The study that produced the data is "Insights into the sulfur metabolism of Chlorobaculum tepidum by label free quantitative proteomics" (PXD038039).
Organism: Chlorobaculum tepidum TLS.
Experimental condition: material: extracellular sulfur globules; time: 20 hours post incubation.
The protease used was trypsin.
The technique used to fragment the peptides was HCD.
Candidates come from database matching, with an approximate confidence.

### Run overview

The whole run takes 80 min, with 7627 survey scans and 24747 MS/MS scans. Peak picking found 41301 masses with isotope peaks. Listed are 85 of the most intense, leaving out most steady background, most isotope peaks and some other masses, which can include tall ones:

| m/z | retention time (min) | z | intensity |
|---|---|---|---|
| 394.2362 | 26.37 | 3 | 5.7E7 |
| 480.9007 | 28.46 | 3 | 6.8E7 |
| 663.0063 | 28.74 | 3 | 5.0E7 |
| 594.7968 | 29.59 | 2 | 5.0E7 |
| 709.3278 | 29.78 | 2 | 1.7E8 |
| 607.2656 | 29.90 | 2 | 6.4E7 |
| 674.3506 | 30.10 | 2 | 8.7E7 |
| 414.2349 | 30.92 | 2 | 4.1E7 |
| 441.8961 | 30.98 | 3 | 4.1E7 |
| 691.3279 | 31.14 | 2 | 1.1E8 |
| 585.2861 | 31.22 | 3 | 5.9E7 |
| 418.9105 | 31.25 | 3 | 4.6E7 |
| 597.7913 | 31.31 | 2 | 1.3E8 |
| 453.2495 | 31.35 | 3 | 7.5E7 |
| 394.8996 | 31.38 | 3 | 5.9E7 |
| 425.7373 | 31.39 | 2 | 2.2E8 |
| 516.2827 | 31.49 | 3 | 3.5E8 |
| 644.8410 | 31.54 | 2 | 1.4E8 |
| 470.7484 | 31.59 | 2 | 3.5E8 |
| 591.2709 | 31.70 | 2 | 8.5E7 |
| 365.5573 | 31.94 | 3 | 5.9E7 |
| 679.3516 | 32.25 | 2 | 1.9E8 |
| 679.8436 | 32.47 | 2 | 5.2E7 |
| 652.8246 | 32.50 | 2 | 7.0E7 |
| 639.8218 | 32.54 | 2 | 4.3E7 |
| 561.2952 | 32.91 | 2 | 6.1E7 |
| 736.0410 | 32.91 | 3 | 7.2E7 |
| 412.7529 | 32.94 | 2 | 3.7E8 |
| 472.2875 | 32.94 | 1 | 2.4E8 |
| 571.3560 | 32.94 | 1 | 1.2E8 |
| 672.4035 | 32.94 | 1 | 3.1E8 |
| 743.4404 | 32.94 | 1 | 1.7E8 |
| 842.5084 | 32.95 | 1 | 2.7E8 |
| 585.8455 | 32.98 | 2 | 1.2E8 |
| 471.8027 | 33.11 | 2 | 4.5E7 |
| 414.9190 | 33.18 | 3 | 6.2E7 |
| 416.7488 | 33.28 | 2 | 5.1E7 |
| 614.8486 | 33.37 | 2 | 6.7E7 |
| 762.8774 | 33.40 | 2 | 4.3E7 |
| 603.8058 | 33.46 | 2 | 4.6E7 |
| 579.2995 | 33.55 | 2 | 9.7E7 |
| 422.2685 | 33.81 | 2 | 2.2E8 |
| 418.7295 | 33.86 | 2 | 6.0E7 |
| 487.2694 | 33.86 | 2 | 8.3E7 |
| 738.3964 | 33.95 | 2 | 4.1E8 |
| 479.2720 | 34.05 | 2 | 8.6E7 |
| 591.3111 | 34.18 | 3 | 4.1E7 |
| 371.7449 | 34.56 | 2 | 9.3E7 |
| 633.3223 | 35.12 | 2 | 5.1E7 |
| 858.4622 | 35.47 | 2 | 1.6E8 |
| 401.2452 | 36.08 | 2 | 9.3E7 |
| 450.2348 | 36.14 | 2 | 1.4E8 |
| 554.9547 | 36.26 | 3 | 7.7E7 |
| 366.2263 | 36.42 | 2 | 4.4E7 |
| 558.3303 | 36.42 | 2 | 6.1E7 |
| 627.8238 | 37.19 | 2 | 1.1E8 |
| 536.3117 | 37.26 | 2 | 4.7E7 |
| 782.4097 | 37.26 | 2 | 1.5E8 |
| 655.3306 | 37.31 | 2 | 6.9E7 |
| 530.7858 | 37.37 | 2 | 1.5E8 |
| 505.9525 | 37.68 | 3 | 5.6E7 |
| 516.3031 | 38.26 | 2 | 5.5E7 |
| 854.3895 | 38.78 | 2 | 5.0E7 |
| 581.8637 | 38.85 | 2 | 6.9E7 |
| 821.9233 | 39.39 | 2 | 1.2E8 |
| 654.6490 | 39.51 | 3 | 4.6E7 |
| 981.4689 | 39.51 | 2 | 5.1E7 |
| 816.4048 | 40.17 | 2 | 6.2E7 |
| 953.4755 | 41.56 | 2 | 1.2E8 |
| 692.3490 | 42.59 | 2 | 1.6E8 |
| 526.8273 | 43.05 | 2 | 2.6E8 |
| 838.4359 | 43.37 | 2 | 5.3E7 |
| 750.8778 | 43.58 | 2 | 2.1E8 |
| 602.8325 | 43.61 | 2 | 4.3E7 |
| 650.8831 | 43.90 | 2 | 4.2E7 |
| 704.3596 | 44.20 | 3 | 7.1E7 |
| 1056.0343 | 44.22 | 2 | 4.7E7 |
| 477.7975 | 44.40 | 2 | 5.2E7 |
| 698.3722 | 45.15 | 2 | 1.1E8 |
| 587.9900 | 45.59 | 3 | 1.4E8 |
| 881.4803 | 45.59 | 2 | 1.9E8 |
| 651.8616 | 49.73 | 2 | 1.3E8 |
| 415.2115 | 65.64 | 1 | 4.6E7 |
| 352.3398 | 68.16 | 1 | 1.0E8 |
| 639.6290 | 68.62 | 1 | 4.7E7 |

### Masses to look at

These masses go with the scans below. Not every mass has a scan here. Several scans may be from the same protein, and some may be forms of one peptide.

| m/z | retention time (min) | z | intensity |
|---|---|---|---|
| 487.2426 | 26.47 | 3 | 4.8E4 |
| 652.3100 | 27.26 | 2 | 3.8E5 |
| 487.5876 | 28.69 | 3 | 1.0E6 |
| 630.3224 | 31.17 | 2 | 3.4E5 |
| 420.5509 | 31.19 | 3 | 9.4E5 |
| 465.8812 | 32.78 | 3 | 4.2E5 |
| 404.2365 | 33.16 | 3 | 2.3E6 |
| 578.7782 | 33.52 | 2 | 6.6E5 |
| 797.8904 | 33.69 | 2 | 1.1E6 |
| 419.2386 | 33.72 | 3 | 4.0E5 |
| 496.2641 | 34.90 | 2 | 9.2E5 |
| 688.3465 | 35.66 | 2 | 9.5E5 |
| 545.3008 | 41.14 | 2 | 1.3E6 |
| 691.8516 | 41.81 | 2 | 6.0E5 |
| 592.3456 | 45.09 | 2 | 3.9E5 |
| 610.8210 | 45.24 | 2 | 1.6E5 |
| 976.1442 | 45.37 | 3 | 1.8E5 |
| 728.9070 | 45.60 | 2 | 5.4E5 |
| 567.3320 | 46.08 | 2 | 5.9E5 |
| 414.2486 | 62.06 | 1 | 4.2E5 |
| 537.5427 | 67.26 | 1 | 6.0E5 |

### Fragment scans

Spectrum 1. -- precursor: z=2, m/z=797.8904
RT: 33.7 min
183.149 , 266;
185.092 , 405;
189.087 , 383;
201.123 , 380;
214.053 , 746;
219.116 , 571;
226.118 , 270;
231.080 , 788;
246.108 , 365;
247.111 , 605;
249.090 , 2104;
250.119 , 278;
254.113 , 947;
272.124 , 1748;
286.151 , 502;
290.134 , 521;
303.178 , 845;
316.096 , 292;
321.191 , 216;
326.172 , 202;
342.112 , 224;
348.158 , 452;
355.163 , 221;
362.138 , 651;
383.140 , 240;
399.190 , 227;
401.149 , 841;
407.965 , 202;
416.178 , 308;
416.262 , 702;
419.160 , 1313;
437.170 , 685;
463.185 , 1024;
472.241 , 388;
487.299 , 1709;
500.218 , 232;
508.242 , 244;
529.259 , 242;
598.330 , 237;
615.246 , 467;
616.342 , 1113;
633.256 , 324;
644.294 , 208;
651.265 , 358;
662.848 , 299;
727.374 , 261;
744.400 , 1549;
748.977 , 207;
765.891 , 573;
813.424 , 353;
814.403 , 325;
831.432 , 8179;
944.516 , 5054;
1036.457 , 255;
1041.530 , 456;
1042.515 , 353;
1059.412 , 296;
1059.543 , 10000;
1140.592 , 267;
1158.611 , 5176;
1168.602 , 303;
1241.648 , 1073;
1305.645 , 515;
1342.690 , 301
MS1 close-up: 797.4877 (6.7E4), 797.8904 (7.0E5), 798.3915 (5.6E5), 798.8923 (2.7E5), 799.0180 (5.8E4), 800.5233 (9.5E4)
Match: STTM[Oxidation]VDISQEALQR
Est. probability: 99%
Source protein: Uncharacterized protein (CT1213, Q8KD42)
Assigned peaks:
ion	m/z
b(2)	189.087
internal IS	201.123
internal M[Oxidation]V-CO	219.116
internal TM[Oxidation]-H2O	231.080
internal M[Oxidation]V	247.111
internal TM[Oxidation]	249.090
b(3)-H2O	272.124
y(2)-NH3	286.151
b(3)	290.134
y(2)	303.178
internal TM[Oxidation]V	348.158
internal M[Oxidation]VD	362.138
internal SQEA	416.178
y(3)	416.262
b(4)-H2O	419.160
b(4)	437.170
internal TM[Oxidation]VD	463.185
b(5)-CH4SO	472.241
y(4)	487.299
y(5)-H2O	598.330
y(5)	616.342
b(6)-H2O	633.256
b(6)	651.265
y(6)-NH3	727.374
y(6)	744.400
prec-CH4SO++	765.891
y(7)-H2O	813.424
y(7)-NH3	814.403
y(7)	831.432
y(8)	944.516
y(9)-H2O	1041.530
y(9)-NH3	1042.515
y(9)	1059.543
y(10)-H2O	1140.592
y(10)	1158.611
y(11)-CH4SO	1241.648
y(11)	1305.645
y(12)-CH4SO	1342.690

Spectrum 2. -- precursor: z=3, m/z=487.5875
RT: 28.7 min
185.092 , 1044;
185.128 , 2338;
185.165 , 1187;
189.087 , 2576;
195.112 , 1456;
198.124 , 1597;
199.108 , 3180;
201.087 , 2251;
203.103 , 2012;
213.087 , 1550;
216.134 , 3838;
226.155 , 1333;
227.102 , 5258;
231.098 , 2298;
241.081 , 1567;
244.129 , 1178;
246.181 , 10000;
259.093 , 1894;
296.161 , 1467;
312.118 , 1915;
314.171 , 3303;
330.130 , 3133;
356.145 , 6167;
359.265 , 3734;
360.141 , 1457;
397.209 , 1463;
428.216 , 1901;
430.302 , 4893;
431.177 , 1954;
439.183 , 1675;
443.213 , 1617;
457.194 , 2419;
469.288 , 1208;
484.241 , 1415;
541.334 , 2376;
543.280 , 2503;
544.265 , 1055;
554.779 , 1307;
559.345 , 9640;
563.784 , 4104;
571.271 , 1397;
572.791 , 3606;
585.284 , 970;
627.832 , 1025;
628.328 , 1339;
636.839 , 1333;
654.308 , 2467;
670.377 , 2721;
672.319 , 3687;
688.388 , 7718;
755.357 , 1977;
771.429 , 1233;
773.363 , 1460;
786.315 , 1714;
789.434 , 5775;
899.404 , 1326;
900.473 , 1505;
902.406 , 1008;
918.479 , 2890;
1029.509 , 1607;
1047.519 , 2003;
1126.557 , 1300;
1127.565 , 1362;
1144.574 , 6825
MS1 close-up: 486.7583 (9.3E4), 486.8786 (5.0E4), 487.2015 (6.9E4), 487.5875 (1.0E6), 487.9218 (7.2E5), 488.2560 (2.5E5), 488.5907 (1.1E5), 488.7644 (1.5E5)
Match: TSKPEETEEALVK
Est. probability: 99%
Source protein: Endonuclease III (nth, Q8KBS3)
Assigned peaks:
ion	m/z
internal AL	185.128
b(2)	189.087
internal SK-H2O	198.124
b(4)-NH3++	199.108
internal EA	201.087
internal ET-CO	203.103
internal ET-H2O	213.087
internal SK	216.134
internal KP	226.155
internal PE	227.102
internal ET	231.098
internal EE-H2O	241.081
y(2)	246.181
internal EE	259.093
internal EAL-H2O	296.161
internal EEA-H2O	312.118
internal EAL	314.171
internal EEA	330.130
internal PEE	356.145
y(3)	359.265
internal EET	360.141
b(4)-NH3	397.209
y(4)	430.302
internal TEEA	431.177
internal EEAL	443.213
internal PEET	457.194
internal KPEE	484.241
y(5)-H2O	541.334
b(5)	543.280
y(5)	559.345
y(10)-H2O++	563.784
y(10)++	572.791
y(11)-H2O++	627.832
y(11)-NH3++	628.328
y(11)++	636.839
b(6)-H2O	654.308
y(6)-H2O	670.377
b(6)	672.319
y(6)	688.388
b(7)-H2O	755.357
y(7)-H2O	771.429
b(7)	773.363
y(7)	789.434
y(8)-H2O	900.473
b(8)	902.406
y(8)	918.479
y(9)-H2O	1029.509
y(9)	1047.519
y(10)-H2O	1126.557
y(10)-H2O M+1	1127.565
y(10)	1144.574

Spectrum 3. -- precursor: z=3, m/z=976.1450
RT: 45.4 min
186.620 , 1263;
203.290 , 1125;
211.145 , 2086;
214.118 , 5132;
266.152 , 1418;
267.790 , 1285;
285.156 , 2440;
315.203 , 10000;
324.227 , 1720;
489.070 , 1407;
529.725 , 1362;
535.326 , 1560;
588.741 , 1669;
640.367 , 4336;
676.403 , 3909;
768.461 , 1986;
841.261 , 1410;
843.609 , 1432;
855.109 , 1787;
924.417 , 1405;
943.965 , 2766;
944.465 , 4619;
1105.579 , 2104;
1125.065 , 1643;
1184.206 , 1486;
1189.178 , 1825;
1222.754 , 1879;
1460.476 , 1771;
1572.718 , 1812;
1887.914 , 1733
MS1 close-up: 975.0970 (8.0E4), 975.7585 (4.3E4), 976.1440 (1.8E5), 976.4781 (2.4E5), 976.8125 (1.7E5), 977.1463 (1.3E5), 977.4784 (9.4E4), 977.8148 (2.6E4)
Match: not identified

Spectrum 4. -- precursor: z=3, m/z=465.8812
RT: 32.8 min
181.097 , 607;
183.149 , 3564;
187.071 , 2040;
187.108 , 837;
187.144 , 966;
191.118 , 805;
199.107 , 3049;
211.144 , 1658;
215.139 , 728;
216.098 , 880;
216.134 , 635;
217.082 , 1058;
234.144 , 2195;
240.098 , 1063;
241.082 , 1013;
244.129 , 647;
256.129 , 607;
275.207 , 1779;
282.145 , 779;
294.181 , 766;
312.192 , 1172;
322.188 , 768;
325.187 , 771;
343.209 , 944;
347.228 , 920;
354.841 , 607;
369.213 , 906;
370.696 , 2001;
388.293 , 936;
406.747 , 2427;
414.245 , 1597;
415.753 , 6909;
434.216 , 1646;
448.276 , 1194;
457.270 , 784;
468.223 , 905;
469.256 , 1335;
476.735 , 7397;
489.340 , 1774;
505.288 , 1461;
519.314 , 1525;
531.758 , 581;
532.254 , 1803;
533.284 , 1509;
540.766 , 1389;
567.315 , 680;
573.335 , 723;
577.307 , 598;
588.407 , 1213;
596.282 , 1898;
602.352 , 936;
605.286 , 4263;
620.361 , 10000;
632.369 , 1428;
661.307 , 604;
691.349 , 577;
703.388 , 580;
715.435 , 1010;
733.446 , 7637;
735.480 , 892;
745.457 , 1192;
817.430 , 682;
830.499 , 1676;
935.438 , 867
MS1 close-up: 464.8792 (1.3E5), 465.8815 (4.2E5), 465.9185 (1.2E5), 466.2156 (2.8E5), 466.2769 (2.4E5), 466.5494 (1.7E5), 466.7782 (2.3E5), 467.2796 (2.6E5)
Match: GEEQPDRDFFR
Est. probability: 99%
Source protein: Uncharacterized protein (CT1213, Q8KD42)
Assigned peaks:
ion	m/z
b(2)	187.071
y(2)	322.188
y(5)++	370.696
y(7)-NH3++	468.223
y(3)	469.256
y(7)++	476.735
y(8)-H2O++	531.758
y(8)-NH3++	532.254
y(8)++	540.766
y(9)-H2O++	596.282
y(9)++	605.286
y(7)-NH3	935.438

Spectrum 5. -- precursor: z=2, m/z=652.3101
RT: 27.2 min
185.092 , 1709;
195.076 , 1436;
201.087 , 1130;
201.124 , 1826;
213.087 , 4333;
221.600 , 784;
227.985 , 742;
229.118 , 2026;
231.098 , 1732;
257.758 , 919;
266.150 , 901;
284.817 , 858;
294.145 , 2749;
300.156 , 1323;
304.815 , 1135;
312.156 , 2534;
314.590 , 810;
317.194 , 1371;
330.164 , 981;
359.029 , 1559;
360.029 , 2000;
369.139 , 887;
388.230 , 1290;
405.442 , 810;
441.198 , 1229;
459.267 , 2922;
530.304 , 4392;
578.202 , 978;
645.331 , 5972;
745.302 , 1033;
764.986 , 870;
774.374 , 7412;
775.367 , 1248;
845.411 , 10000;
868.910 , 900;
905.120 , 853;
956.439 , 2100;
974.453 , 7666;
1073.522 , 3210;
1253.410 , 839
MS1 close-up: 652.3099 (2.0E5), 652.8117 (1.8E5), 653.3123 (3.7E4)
Match: ETVEAEDAAAAAR
Est. probability: 99%
Source protein: Para-aminobenzoate synthetase, putative (CT1712, Q8KBS1)
Assigned peaks:
ion	m/z
internal EA	201.087
internal TV	201.124
b(2)-H2O	213.087
internal VE	229.118
b(2)	231.098
internal VEA	300.156
b(3)-H2O	312.156
y(3)	317.194
b(3)	330.164
y(4)	388.230
b(4)-H2O	441.198
y(5)	459.267
y(6)	530.304
y(7)	645.331
y(8)	774.374
y(9)	845.411
y(10)-H2O	956.439
y(10)	974.453
y(11)	1073.522

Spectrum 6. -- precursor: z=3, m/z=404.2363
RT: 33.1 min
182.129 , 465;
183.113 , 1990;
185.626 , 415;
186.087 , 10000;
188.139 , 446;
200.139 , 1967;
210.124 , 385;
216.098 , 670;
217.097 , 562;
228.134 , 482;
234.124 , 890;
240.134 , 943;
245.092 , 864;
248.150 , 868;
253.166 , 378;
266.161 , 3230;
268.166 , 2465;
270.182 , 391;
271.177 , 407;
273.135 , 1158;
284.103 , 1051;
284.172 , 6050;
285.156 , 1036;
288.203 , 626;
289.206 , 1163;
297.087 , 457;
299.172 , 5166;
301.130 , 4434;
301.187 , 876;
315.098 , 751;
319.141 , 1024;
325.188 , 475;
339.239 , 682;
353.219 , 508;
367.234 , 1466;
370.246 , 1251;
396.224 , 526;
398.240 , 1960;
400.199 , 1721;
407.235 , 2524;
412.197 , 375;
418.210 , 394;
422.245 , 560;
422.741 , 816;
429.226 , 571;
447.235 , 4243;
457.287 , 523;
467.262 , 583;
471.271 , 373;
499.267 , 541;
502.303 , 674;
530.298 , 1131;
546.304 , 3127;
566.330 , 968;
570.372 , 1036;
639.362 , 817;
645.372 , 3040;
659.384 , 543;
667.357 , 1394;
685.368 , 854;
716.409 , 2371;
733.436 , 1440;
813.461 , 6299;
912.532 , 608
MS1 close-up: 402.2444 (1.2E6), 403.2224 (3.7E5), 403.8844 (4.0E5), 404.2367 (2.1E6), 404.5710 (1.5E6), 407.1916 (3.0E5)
Match: LGQVPAVVYHK
Est. probability: 99%
Source protein: Large ribosomal subunit protein bL25 (rplY, Q8KCQ1)
Assigned peaks:
ion	m/z
y(2)-H2O	266.161
internal VPA	268.166
internal AVV	270.182
a(3)	271.177
y(2)	284.172
internal GQV	285.156
b(3)	299.172
internal QVP	325.188
internal VPAV	367.234
a(4)	370.246
internal QVPA	396.224
b(4)	398.240
internal VYH	400.199
y(7)++	407.235
y(3)-H2O	429.226
y(3)	447.235
internal VVYH	499.267
internal PAVVY	530.298
y(4)	546.304
b(6)	566.330
y(5)	645.372
internal PAVVYH	667.357
y(6)	716.409
y(7)	813.461
y(8)	912.532

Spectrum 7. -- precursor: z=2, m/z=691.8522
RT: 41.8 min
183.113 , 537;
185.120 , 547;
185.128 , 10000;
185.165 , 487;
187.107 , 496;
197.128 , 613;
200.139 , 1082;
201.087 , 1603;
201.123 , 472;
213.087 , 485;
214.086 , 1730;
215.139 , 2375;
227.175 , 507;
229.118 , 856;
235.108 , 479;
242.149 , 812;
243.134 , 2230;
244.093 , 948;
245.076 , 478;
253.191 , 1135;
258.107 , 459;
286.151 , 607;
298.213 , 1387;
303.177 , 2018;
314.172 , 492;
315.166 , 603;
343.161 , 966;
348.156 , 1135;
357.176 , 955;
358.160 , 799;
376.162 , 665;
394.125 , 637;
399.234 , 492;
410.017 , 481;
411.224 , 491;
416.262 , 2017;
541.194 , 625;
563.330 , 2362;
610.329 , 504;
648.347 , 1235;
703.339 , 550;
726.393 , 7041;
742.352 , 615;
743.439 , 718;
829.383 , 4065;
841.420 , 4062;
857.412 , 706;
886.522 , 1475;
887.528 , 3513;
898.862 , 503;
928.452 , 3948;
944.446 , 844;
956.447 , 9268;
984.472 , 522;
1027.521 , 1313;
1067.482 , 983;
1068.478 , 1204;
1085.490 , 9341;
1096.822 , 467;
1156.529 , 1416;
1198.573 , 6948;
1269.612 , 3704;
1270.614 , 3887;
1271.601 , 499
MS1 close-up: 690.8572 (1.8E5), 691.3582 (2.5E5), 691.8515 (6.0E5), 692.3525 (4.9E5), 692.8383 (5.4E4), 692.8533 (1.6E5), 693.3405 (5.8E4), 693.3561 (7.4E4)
Match: IALEDDYFIQR
Est. probability: 99%
Source protein: Citrate synthase (gltA, Q8KBF3)
Assigned peaks:
ion	m/z
b(2)	185.128
internal LE-CO	215.139
internal IQ	242.149
internal LE	243.134
internal ED	245.076
y(2)-NH3	286.151
b(3)	298.213
y(2)	303.177
internal ALE	314.172
internal LED	358.160
internal DDY	394.125
y(3)-NH3	399.234
y(3)	416.262
internal DDYF	541.194
y(4)	563.330
y(5)	726.393
y(6)	841.420
y(7)	956.447
y(8)-H2O	1067.482
y(8)-H2O M+1	1068.478
y(8)	1085.490
y(9)	1198.573
y(10)	1269.612
y(10) M+1	1270.614

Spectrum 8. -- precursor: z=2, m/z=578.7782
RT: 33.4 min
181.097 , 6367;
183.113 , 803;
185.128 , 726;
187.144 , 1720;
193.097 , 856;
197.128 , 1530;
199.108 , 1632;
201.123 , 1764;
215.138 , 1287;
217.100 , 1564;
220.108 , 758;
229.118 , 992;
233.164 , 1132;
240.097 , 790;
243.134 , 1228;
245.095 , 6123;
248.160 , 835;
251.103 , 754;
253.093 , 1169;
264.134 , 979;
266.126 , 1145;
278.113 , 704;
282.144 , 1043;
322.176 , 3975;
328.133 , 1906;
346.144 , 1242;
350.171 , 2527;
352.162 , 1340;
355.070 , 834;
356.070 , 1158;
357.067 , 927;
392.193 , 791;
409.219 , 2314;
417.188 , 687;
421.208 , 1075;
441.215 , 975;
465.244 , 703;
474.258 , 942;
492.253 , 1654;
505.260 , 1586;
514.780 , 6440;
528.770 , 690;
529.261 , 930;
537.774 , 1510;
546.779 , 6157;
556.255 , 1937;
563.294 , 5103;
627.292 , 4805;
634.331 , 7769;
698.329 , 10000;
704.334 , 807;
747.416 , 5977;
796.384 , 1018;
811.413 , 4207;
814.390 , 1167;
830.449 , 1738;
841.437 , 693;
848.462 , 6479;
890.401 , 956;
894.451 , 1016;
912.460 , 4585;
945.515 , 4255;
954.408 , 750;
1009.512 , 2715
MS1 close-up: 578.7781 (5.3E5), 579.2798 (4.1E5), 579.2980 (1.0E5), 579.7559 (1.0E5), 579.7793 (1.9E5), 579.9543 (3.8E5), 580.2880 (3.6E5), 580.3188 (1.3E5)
Match: M[Oxidation]PTLAAM[Oxidation]SFR
Est. probability: 99%
Source protein: Citrate synthase (gltA, Q8KBF3)
Assigned peaks:
ion	m/z
b(2)-CH4SO	181.097
a(2)	217.100
b(2)	245.095
b(3)-CH4SO	282.144
b(3)-H2O	328.133
b(3)	346.144
y(3)-NH3	392.193
y(3)	409.219
b(4)-H2O	441.215
y(4)-CH4SO	492.253
y(9)++	505.260
prec-CH4SO++	546.779
y(4)	556.255
y(5)-CH4SO	563.294
y(5)	627.292
y(6)-CH4SO	634.331
y(6)	698.329
y(7)-CH4SO	747.416
y(7)	811.413
y(8)-CH4SO	848.462
y(8)-H2O	894.451
y(8)	912.460
y(9)-CH4SO	945.515
y(9)	1009.512

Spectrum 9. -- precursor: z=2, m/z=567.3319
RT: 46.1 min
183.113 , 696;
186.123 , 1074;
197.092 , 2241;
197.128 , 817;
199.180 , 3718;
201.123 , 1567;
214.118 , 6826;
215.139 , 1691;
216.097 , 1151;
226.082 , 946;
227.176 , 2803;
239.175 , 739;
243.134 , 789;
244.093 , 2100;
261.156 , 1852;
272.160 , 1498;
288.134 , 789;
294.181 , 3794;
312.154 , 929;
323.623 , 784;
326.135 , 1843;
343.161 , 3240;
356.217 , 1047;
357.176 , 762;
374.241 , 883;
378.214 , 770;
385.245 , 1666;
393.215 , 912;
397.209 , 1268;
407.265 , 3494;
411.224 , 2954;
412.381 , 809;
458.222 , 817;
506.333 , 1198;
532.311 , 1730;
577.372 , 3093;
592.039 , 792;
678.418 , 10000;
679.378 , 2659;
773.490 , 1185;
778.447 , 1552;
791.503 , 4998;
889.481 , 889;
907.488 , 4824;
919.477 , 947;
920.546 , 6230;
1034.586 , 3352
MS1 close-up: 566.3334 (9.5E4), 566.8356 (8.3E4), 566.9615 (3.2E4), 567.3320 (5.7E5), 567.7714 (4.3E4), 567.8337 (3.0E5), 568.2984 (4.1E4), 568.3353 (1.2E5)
Match: VNELTAVLFK
Est. probability: 99%
Source protein: Endonuclease III (nth, Q8KBS3)
Assigned peaks:
ion	m/z
a(2)	186.123
b(2)-NH3	197.092
internal LT-H2O	197.128
b(2)	214.118
internal LT	215.139
internal NE-CO	216.097
internal NE-H2O	226.082
internal EL	243.134
internal NE	244.093
internal TAV	272.160
y(2)	294.181
b(3)-NH3	326.135
b(3)	343.161
internal NEL	357.176
internal LTAV	385.245
y(3)	407.265
internal NELT	458.222
y(4)	506.333
y(5)	577.372
y(6)	678.418
y(7)-H2O	773.490
y(7)	791.503
y(8)	920.546
y(9)	1034.586
Likely also present: ILEVFGTLGGK (2+, m/z 567.33): b(2) 227.176, y(3) 261.156, b(3) 356.217, y(4) 374.241, y(6) 532.311, y(7) 679.378, y(8) 778.447, y(9) 907.488

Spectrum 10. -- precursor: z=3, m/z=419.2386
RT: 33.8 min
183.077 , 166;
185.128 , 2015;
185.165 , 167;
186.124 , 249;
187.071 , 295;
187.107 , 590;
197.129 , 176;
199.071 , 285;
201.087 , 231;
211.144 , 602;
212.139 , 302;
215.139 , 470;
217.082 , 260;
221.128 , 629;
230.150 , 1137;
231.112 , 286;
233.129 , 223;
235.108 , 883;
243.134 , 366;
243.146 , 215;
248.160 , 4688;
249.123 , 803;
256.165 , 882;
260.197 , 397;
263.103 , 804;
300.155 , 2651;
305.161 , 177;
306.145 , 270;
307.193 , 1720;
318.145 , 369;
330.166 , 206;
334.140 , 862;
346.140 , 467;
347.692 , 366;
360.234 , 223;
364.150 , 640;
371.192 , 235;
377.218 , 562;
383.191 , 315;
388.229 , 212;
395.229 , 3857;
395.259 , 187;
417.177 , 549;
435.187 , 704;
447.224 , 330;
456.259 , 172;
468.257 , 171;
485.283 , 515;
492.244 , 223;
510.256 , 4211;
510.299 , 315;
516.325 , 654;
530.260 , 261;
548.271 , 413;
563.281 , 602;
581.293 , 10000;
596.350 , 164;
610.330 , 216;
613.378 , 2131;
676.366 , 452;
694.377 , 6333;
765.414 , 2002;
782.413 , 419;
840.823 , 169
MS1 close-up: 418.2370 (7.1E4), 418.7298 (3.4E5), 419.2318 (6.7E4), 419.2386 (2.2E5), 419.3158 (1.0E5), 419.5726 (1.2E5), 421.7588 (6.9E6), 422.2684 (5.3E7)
Match: EALESLPGVGRK
Est. probability: 90%
Source protein: Endonuclease III (nth, Q8KBS3)
Assigned peaks:
ion	m/z
b(2)-H2O	183.077
b(2)	201.087
y(6)++	307.193
y(3)	360.234
y(5)	516.325
y(6)-NH3	596.350
y(6)	613.378
Likely also present: AALADFTK (2+, m/z 418.73): y(2) 248.160, b(3) 256.165, y(3) 395.229, y(4) 510.256, y(5) 581.293, y(6) 694.377, y(7) 765.414

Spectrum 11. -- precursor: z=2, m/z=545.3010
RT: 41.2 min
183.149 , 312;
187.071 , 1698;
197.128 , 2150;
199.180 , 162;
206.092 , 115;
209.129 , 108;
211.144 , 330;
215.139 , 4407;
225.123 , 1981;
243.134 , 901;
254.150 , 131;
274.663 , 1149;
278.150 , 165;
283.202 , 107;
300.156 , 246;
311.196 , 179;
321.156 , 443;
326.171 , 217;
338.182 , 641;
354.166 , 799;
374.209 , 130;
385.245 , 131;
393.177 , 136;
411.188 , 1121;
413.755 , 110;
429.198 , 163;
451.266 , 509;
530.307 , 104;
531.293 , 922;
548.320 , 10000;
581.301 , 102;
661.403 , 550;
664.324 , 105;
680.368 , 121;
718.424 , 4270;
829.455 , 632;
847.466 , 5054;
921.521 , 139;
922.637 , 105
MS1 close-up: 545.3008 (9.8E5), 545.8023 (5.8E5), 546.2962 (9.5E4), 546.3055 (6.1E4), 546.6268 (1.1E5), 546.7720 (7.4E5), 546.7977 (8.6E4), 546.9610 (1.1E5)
Match: ELEGLPLYR
Est. probability: 99%
Source protein: Uncharacterized protein (CT1213, Q8KD42)
Assigned peaks:
ion	m/z
internal LP-CO	183.149
internal EG	187.071
internal LP	211.144
a(2)	215.139
b(2)-H2O	225.123
b(2)	243.134
y(4)++	274.663
internal LEG	300.156
y(2)-NH3	321.156
y(2)	338.182
b(3)-H2O	354.166
internal PLY	374.209
b(4)-H2O	411.188
b(4)	429.198
y(3)	451.266
y(4)-H2O	530.307
y(4)-NH3	531.293
y(4)	548.320
y(5)	661.403
y(6)	718.424
y(7)-H2O	829.455
y(7)	847.466

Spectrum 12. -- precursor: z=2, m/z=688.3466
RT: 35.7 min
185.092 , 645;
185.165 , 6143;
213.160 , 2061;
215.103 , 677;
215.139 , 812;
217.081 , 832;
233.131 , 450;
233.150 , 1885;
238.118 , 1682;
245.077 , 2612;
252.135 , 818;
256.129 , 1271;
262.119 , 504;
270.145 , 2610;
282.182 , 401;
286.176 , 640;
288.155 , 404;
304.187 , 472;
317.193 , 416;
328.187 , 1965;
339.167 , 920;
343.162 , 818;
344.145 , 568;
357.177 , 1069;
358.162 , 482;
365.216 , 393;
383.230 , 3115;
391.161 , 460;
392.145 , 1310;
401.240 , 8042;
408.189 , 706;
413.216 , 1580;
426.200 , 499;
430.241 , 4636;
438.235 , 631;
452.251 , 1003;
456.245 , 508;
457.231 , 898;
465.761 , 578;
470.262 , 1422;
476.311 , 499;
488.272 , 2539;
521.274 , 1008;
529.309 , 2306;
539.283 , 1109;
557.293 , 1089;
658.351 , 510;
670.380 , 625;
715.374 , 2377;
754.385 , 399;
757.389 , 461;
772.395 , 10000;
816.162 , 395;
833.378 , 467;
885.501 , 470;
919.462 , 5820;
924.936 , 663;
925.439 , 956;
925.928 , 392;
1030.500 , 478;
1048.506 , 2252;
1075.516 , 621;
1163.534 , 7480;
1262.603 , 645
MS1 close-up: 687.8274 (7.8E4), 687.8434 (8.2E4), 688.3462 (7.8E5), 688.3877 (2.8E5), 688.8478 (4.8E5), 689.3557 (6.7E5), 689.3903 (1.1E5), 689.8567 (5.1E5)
Match: LVDEFGGEVPASR
Est. probability: 99%
Source protein: Endonuclease III (nth, Q8KBS3)
Assigned peaks:
ion	m/z
a(2)	185.165
b(2)	213.160
internal VD	215.103
internal DE-CO	217.081
internal PAS-H2O	238.118
internal DE	245.077
internal PAS	256.129
internal FGG	262.119
b(3)	328.187
internal GGEV	343.162
internal VDE	344.145
internal EFGG	391.161
internal DEF	392.145
y(4)-NH3	413.216
y(4)	430.241
b(4)	457.231
y(5)	529.309
y(6)	658.351
y(7)	715.374
y(8)-H2O	754.385
y(8)	772.395
y(9)	919.462
y(10)-H2O	1030.500
y(10)	1048.506
y(11)	1163.534
y(12)	1262.603

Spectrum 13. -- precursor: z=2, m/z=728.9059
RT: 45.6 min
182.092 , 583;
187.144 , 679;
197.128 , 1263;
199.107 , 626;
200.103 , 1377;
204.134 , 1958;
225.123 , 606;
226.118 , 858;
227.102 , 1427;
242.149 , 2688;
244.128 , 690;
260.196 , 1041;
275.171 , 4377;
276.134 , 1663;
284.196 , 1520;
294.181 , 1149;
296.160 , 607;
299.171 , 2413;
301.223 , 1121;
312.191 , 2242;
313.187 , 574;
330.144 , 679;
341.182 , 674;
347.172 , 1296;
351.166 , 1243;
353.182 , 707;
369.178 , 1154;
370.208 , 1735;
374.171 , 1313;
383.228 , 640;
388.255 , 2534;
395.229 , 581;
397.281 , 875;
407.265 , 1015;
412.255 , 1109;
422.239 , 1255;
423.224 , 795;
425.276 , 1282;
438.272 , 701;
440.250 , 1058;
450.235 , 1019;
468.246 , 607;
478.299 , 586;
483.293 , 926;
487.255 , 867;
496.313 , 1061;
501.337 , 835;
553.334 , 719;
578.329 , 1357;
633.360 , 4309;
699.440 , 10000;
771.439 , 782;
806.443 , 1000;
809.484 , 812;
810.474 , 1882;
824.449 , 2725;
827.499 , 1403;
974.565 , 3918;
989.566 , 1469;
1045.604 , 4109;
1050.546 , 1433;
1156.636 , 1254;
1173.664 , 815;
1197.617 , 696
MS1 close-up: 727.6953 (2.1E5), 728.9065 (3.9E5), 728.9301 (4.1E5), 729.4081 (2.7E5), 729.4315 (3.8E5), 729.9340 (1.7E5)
Match: [Gln->pyro-Glu]-QIGSVDKIPEFIK
Est. probability: 99%
Source protein: Citrate synthase (gltA, Q8KBF3)
Assigned peaks:
ion	m/z
a(2)	197.128
b(2)	225.123
internal GSV-H2O	226.118
internal GSV	244.128
y(2)	260.196
a(4)	341.182
b(4)-H2O	351.166
b(4)	369.178
internal PEF	374.171
y(3)	407.265
a(5)	440.250
b(5)-H2O	450.235
b(5)	468.246
internal IPEF	487.255
y(5)	633.360
b(8)-H2O	806.443
b(8)	824.449
y(8)	989.566
b(10)	1050.546
b(11)	1197.617

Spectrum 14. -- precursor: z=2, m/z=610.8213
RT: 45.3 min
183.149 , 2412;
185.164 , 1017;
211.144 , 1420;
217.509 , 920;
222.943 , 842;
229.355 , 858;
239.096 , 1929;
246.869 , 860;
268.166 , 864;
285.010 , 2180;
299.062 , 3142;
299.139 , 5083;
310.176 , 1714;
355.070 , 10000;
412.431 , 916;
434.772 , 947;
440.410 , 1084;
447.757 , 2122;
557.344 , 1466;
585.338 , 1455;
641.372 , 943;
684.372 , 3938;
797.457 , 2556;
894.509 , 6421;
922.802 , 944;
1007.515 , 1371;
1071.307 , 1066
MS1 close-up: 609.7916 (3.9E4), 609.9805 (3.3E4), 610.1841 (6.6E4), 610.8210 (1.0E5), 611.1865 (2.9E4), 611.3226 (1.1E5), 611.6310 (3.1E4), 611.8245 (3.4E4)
Match: YYPLGFGIYK
Est. probability: 90%
Source protein: Lipoprotein, putative (CT0872, Q8KE20)
Assigned peaks:
ion	m/z
internal PLG	268.166
a(2)	299.139
y(2)	310.176
y(8)++	447.757
internal PLGFGI	585.338
y(6)	684.372
y(7)	797.457
y(8)	894.509

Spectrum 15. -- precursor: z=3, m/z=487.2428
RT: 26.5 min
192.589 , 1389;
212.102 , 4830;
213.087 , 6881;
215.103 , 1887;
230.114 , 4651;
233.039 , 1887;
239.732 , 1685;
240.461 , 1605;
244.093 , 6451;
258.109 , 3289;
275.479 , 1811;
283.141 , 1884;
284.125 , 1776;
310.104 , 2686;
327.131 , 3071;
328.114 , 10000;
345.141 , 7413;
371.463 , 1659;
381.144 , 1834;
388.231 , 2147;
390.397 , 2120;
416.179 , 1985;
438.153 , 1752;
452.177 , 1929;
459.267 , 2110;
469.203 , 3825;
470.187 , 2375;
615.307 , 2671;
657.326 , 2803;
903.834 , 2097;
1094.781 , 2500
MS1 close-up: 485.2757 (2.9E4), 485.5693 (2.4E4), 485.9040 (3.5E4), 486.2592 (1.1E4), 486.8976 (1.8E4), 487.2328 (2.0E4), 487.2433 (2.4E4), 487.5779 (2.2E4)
Match: RETVEAEDAAAAAR
Est. probability: 60%
Source protein: Para-aminobenzoate synthetase, putative (CT1712, Q8KBS1), if the peptide is right
Assigned peaks:
ion	m/z
y(4)	388.231
y(5)	459.267
b(5)	615.307

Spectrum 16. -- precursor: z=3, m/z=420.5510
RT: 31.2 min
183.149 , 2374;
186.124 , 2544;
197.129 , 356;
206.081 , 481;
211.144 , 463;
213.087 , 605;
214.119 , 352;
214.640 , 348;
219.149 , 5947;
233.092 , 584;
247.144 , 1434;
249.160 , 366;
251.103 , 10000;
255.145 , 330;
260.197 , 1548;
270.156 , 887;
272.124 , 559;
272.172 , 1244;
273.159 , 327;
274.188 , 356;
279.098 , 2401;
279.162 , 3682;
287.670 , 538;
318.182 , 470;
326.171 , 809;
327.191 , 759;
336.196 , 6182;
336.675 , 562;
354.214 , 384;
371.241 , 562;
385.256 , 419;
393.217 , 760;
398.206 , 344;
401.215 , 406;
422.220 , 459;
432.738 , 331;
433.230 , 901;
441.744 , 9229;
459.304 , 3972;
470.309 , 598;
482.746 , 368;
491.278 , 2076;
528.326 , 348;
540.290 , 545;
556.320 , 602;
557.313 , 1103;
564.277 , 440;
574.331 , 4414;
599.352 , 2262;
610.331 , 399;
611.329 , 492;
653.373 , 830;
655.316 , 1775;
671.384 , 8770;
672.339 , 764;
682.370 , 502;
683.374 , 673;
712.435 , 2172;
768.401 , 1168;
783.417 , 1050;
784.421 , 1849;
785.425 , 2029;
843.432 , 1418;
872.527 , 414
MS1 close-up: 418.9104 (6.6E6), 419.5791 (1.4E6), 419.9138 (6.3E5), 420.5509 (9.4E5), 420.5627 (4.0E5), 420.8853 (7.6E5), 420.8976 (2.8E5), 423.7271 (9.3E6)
Match: DYVPIDERPR
Est. probability: 99%
Source protein: Citrate synthase (gltA, Q8KBF3)
Assigned peaks:
ion	m/z
y(3)++	214.640
a(2)	251.103
y(2)-NH3	255.145
y(4)-H2O++	270.156
y(2)	272.172
b(2)	279.098
y(4)++	279.162
internal PID	326.171
y(5)++	336.675
y(6)++	393.217
y(7)-H2O++	432.738
y(7)-NH3++	433.230
y(7)++	441.744
y(8)++	491.278
y(4)-NH3	540.290
y(4)	557.313
y(5)-NH3	655.316
y(5)	672.339
y(6)-NH3	768.401
y(6)	785.425

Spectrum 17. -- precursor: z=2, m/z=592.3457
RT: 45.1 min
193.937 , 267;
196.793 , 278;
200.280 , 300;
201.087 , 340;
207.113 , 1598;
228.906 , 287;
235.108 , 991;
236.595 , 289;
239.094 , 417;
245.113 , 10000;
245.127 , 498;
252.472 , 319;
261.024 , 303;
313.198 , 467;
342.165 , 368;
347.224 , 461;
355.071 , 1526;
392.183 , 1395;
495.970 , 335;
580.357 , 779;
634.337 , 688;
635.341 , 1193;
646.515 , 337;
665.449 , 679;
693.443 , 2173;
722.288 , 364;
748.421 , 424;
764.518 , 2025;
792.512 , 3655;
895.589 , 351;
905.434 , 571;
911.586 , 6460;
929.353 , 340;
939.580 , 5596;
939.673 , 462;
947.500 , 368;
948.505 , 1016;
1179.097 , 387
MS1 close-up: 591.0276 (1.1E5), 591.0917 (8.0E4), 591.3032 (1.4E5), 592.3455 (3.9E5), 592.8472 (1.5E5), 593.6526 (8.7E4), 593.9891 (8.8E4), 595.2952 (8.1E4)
Match: GVRPVAIVFPE
Est. probability: 99%
Source protein: Para-aminobenzoate synthetase, putative (CT1712, Q8KBS1)
Assigned peaks:
ion	m/z
y(2)	245.113
internal FP	245.127
b(3)	313.198
b(7)++	347.224
y(3)	392.183
b(6)	580.357
a(7)	665.449
b(7)	693.443
a(8)	764.518
b(8)	792.512
a(9)	911.586
b(9)	939.580

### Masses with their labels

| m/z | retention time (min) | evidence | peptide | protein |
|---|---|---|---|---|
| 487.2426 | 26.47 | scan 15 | RETVEAEDAAAAAR (uncertain) | Para-aminobenzoate synthetase, putative (Q8KBS1), if the peptide is right |
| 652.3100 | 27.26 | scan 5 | ETVEAEDAAAAAR | Para-aminobenzoate synthetase, putative (Q8KBS1) |
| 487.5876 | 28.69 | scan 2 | TSKPEETEEALVK | nth |
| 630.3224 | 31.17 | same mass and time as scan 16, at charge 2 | DYVPIDERPR | gltA |
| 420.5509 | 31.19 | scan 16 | DYVPIDERPR | gltA |
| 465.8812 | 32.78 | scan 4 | GEEQPDRDFFR | Uncharacterized protein (Q8KD42) |
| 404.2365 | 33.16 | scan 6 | LGQVPAVVYHK | rplY |
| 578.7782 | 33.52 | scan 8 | M[Oxidation]PTLAAM[Oxidation]SFR | gltA |
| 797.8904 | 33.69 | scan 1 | STTM[Oxidation]VDISQEALQR | Uncharacterized protein (Q8KD42) |
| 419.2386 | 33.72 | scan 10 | EALESLPGVGRK | nth |
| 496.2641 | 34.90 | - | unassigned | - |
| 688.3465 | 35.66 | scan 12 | LVDEFGGEVPASR | nth |
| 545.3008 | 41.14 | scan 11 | ELEGLPLYR | Uncharacterized protein (Q8KD42) |
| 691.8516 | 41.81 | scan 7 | IALEDDYFIQR | gltA |
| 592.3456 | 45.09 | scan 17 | GVRPVAIVFPE | Para-aminobenzoate synthetase, putative (Q8KBS1) |
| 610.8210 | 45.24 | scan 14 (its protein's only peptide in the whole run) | YYPLGFGIYK | Lipoprotein, putative (Q8KE20) (rests on one peptide) |
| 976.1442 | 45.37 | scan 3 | unassigned | - |
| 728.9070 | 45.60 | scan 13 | [Gln->pyro-Glu]-QIGSVDKIPEFIK | gltA |
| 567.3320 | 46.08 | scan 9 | VNELTAVLFK | nth |
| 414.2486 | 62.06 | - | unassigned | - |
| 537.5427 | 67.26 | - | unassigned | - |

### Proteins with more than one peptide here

- Scans 1, 4 and 11: 3 peptides of Uncharacterized protein (CT1213, Q8KD42). These scans cover residues 68-78, 161-169 and 243-256 of its 394 residues.
- Scans 2, 9, 10 and 12: 4 peptides of Endonuclease III (nth, Q8KBS3). These scans cover residues 50-59, 99-123 and 156-168 of its 213 residues.
- Scans 5 and 17: 2 peptides of Para-aminobenzoate synthetase, putative (CT1712, Q8KBS1). These scans cover residues 124-136 and 618-628 of its 628 residues. Scan 15 may belong here too.
- Scans 7, 8, 13 and 16: 4 peptides of Citrate synthase (gltA, Q8KBF3). These scans cover residues 176-185, 285-297, 350-360 and 425-434 of its 447 residues.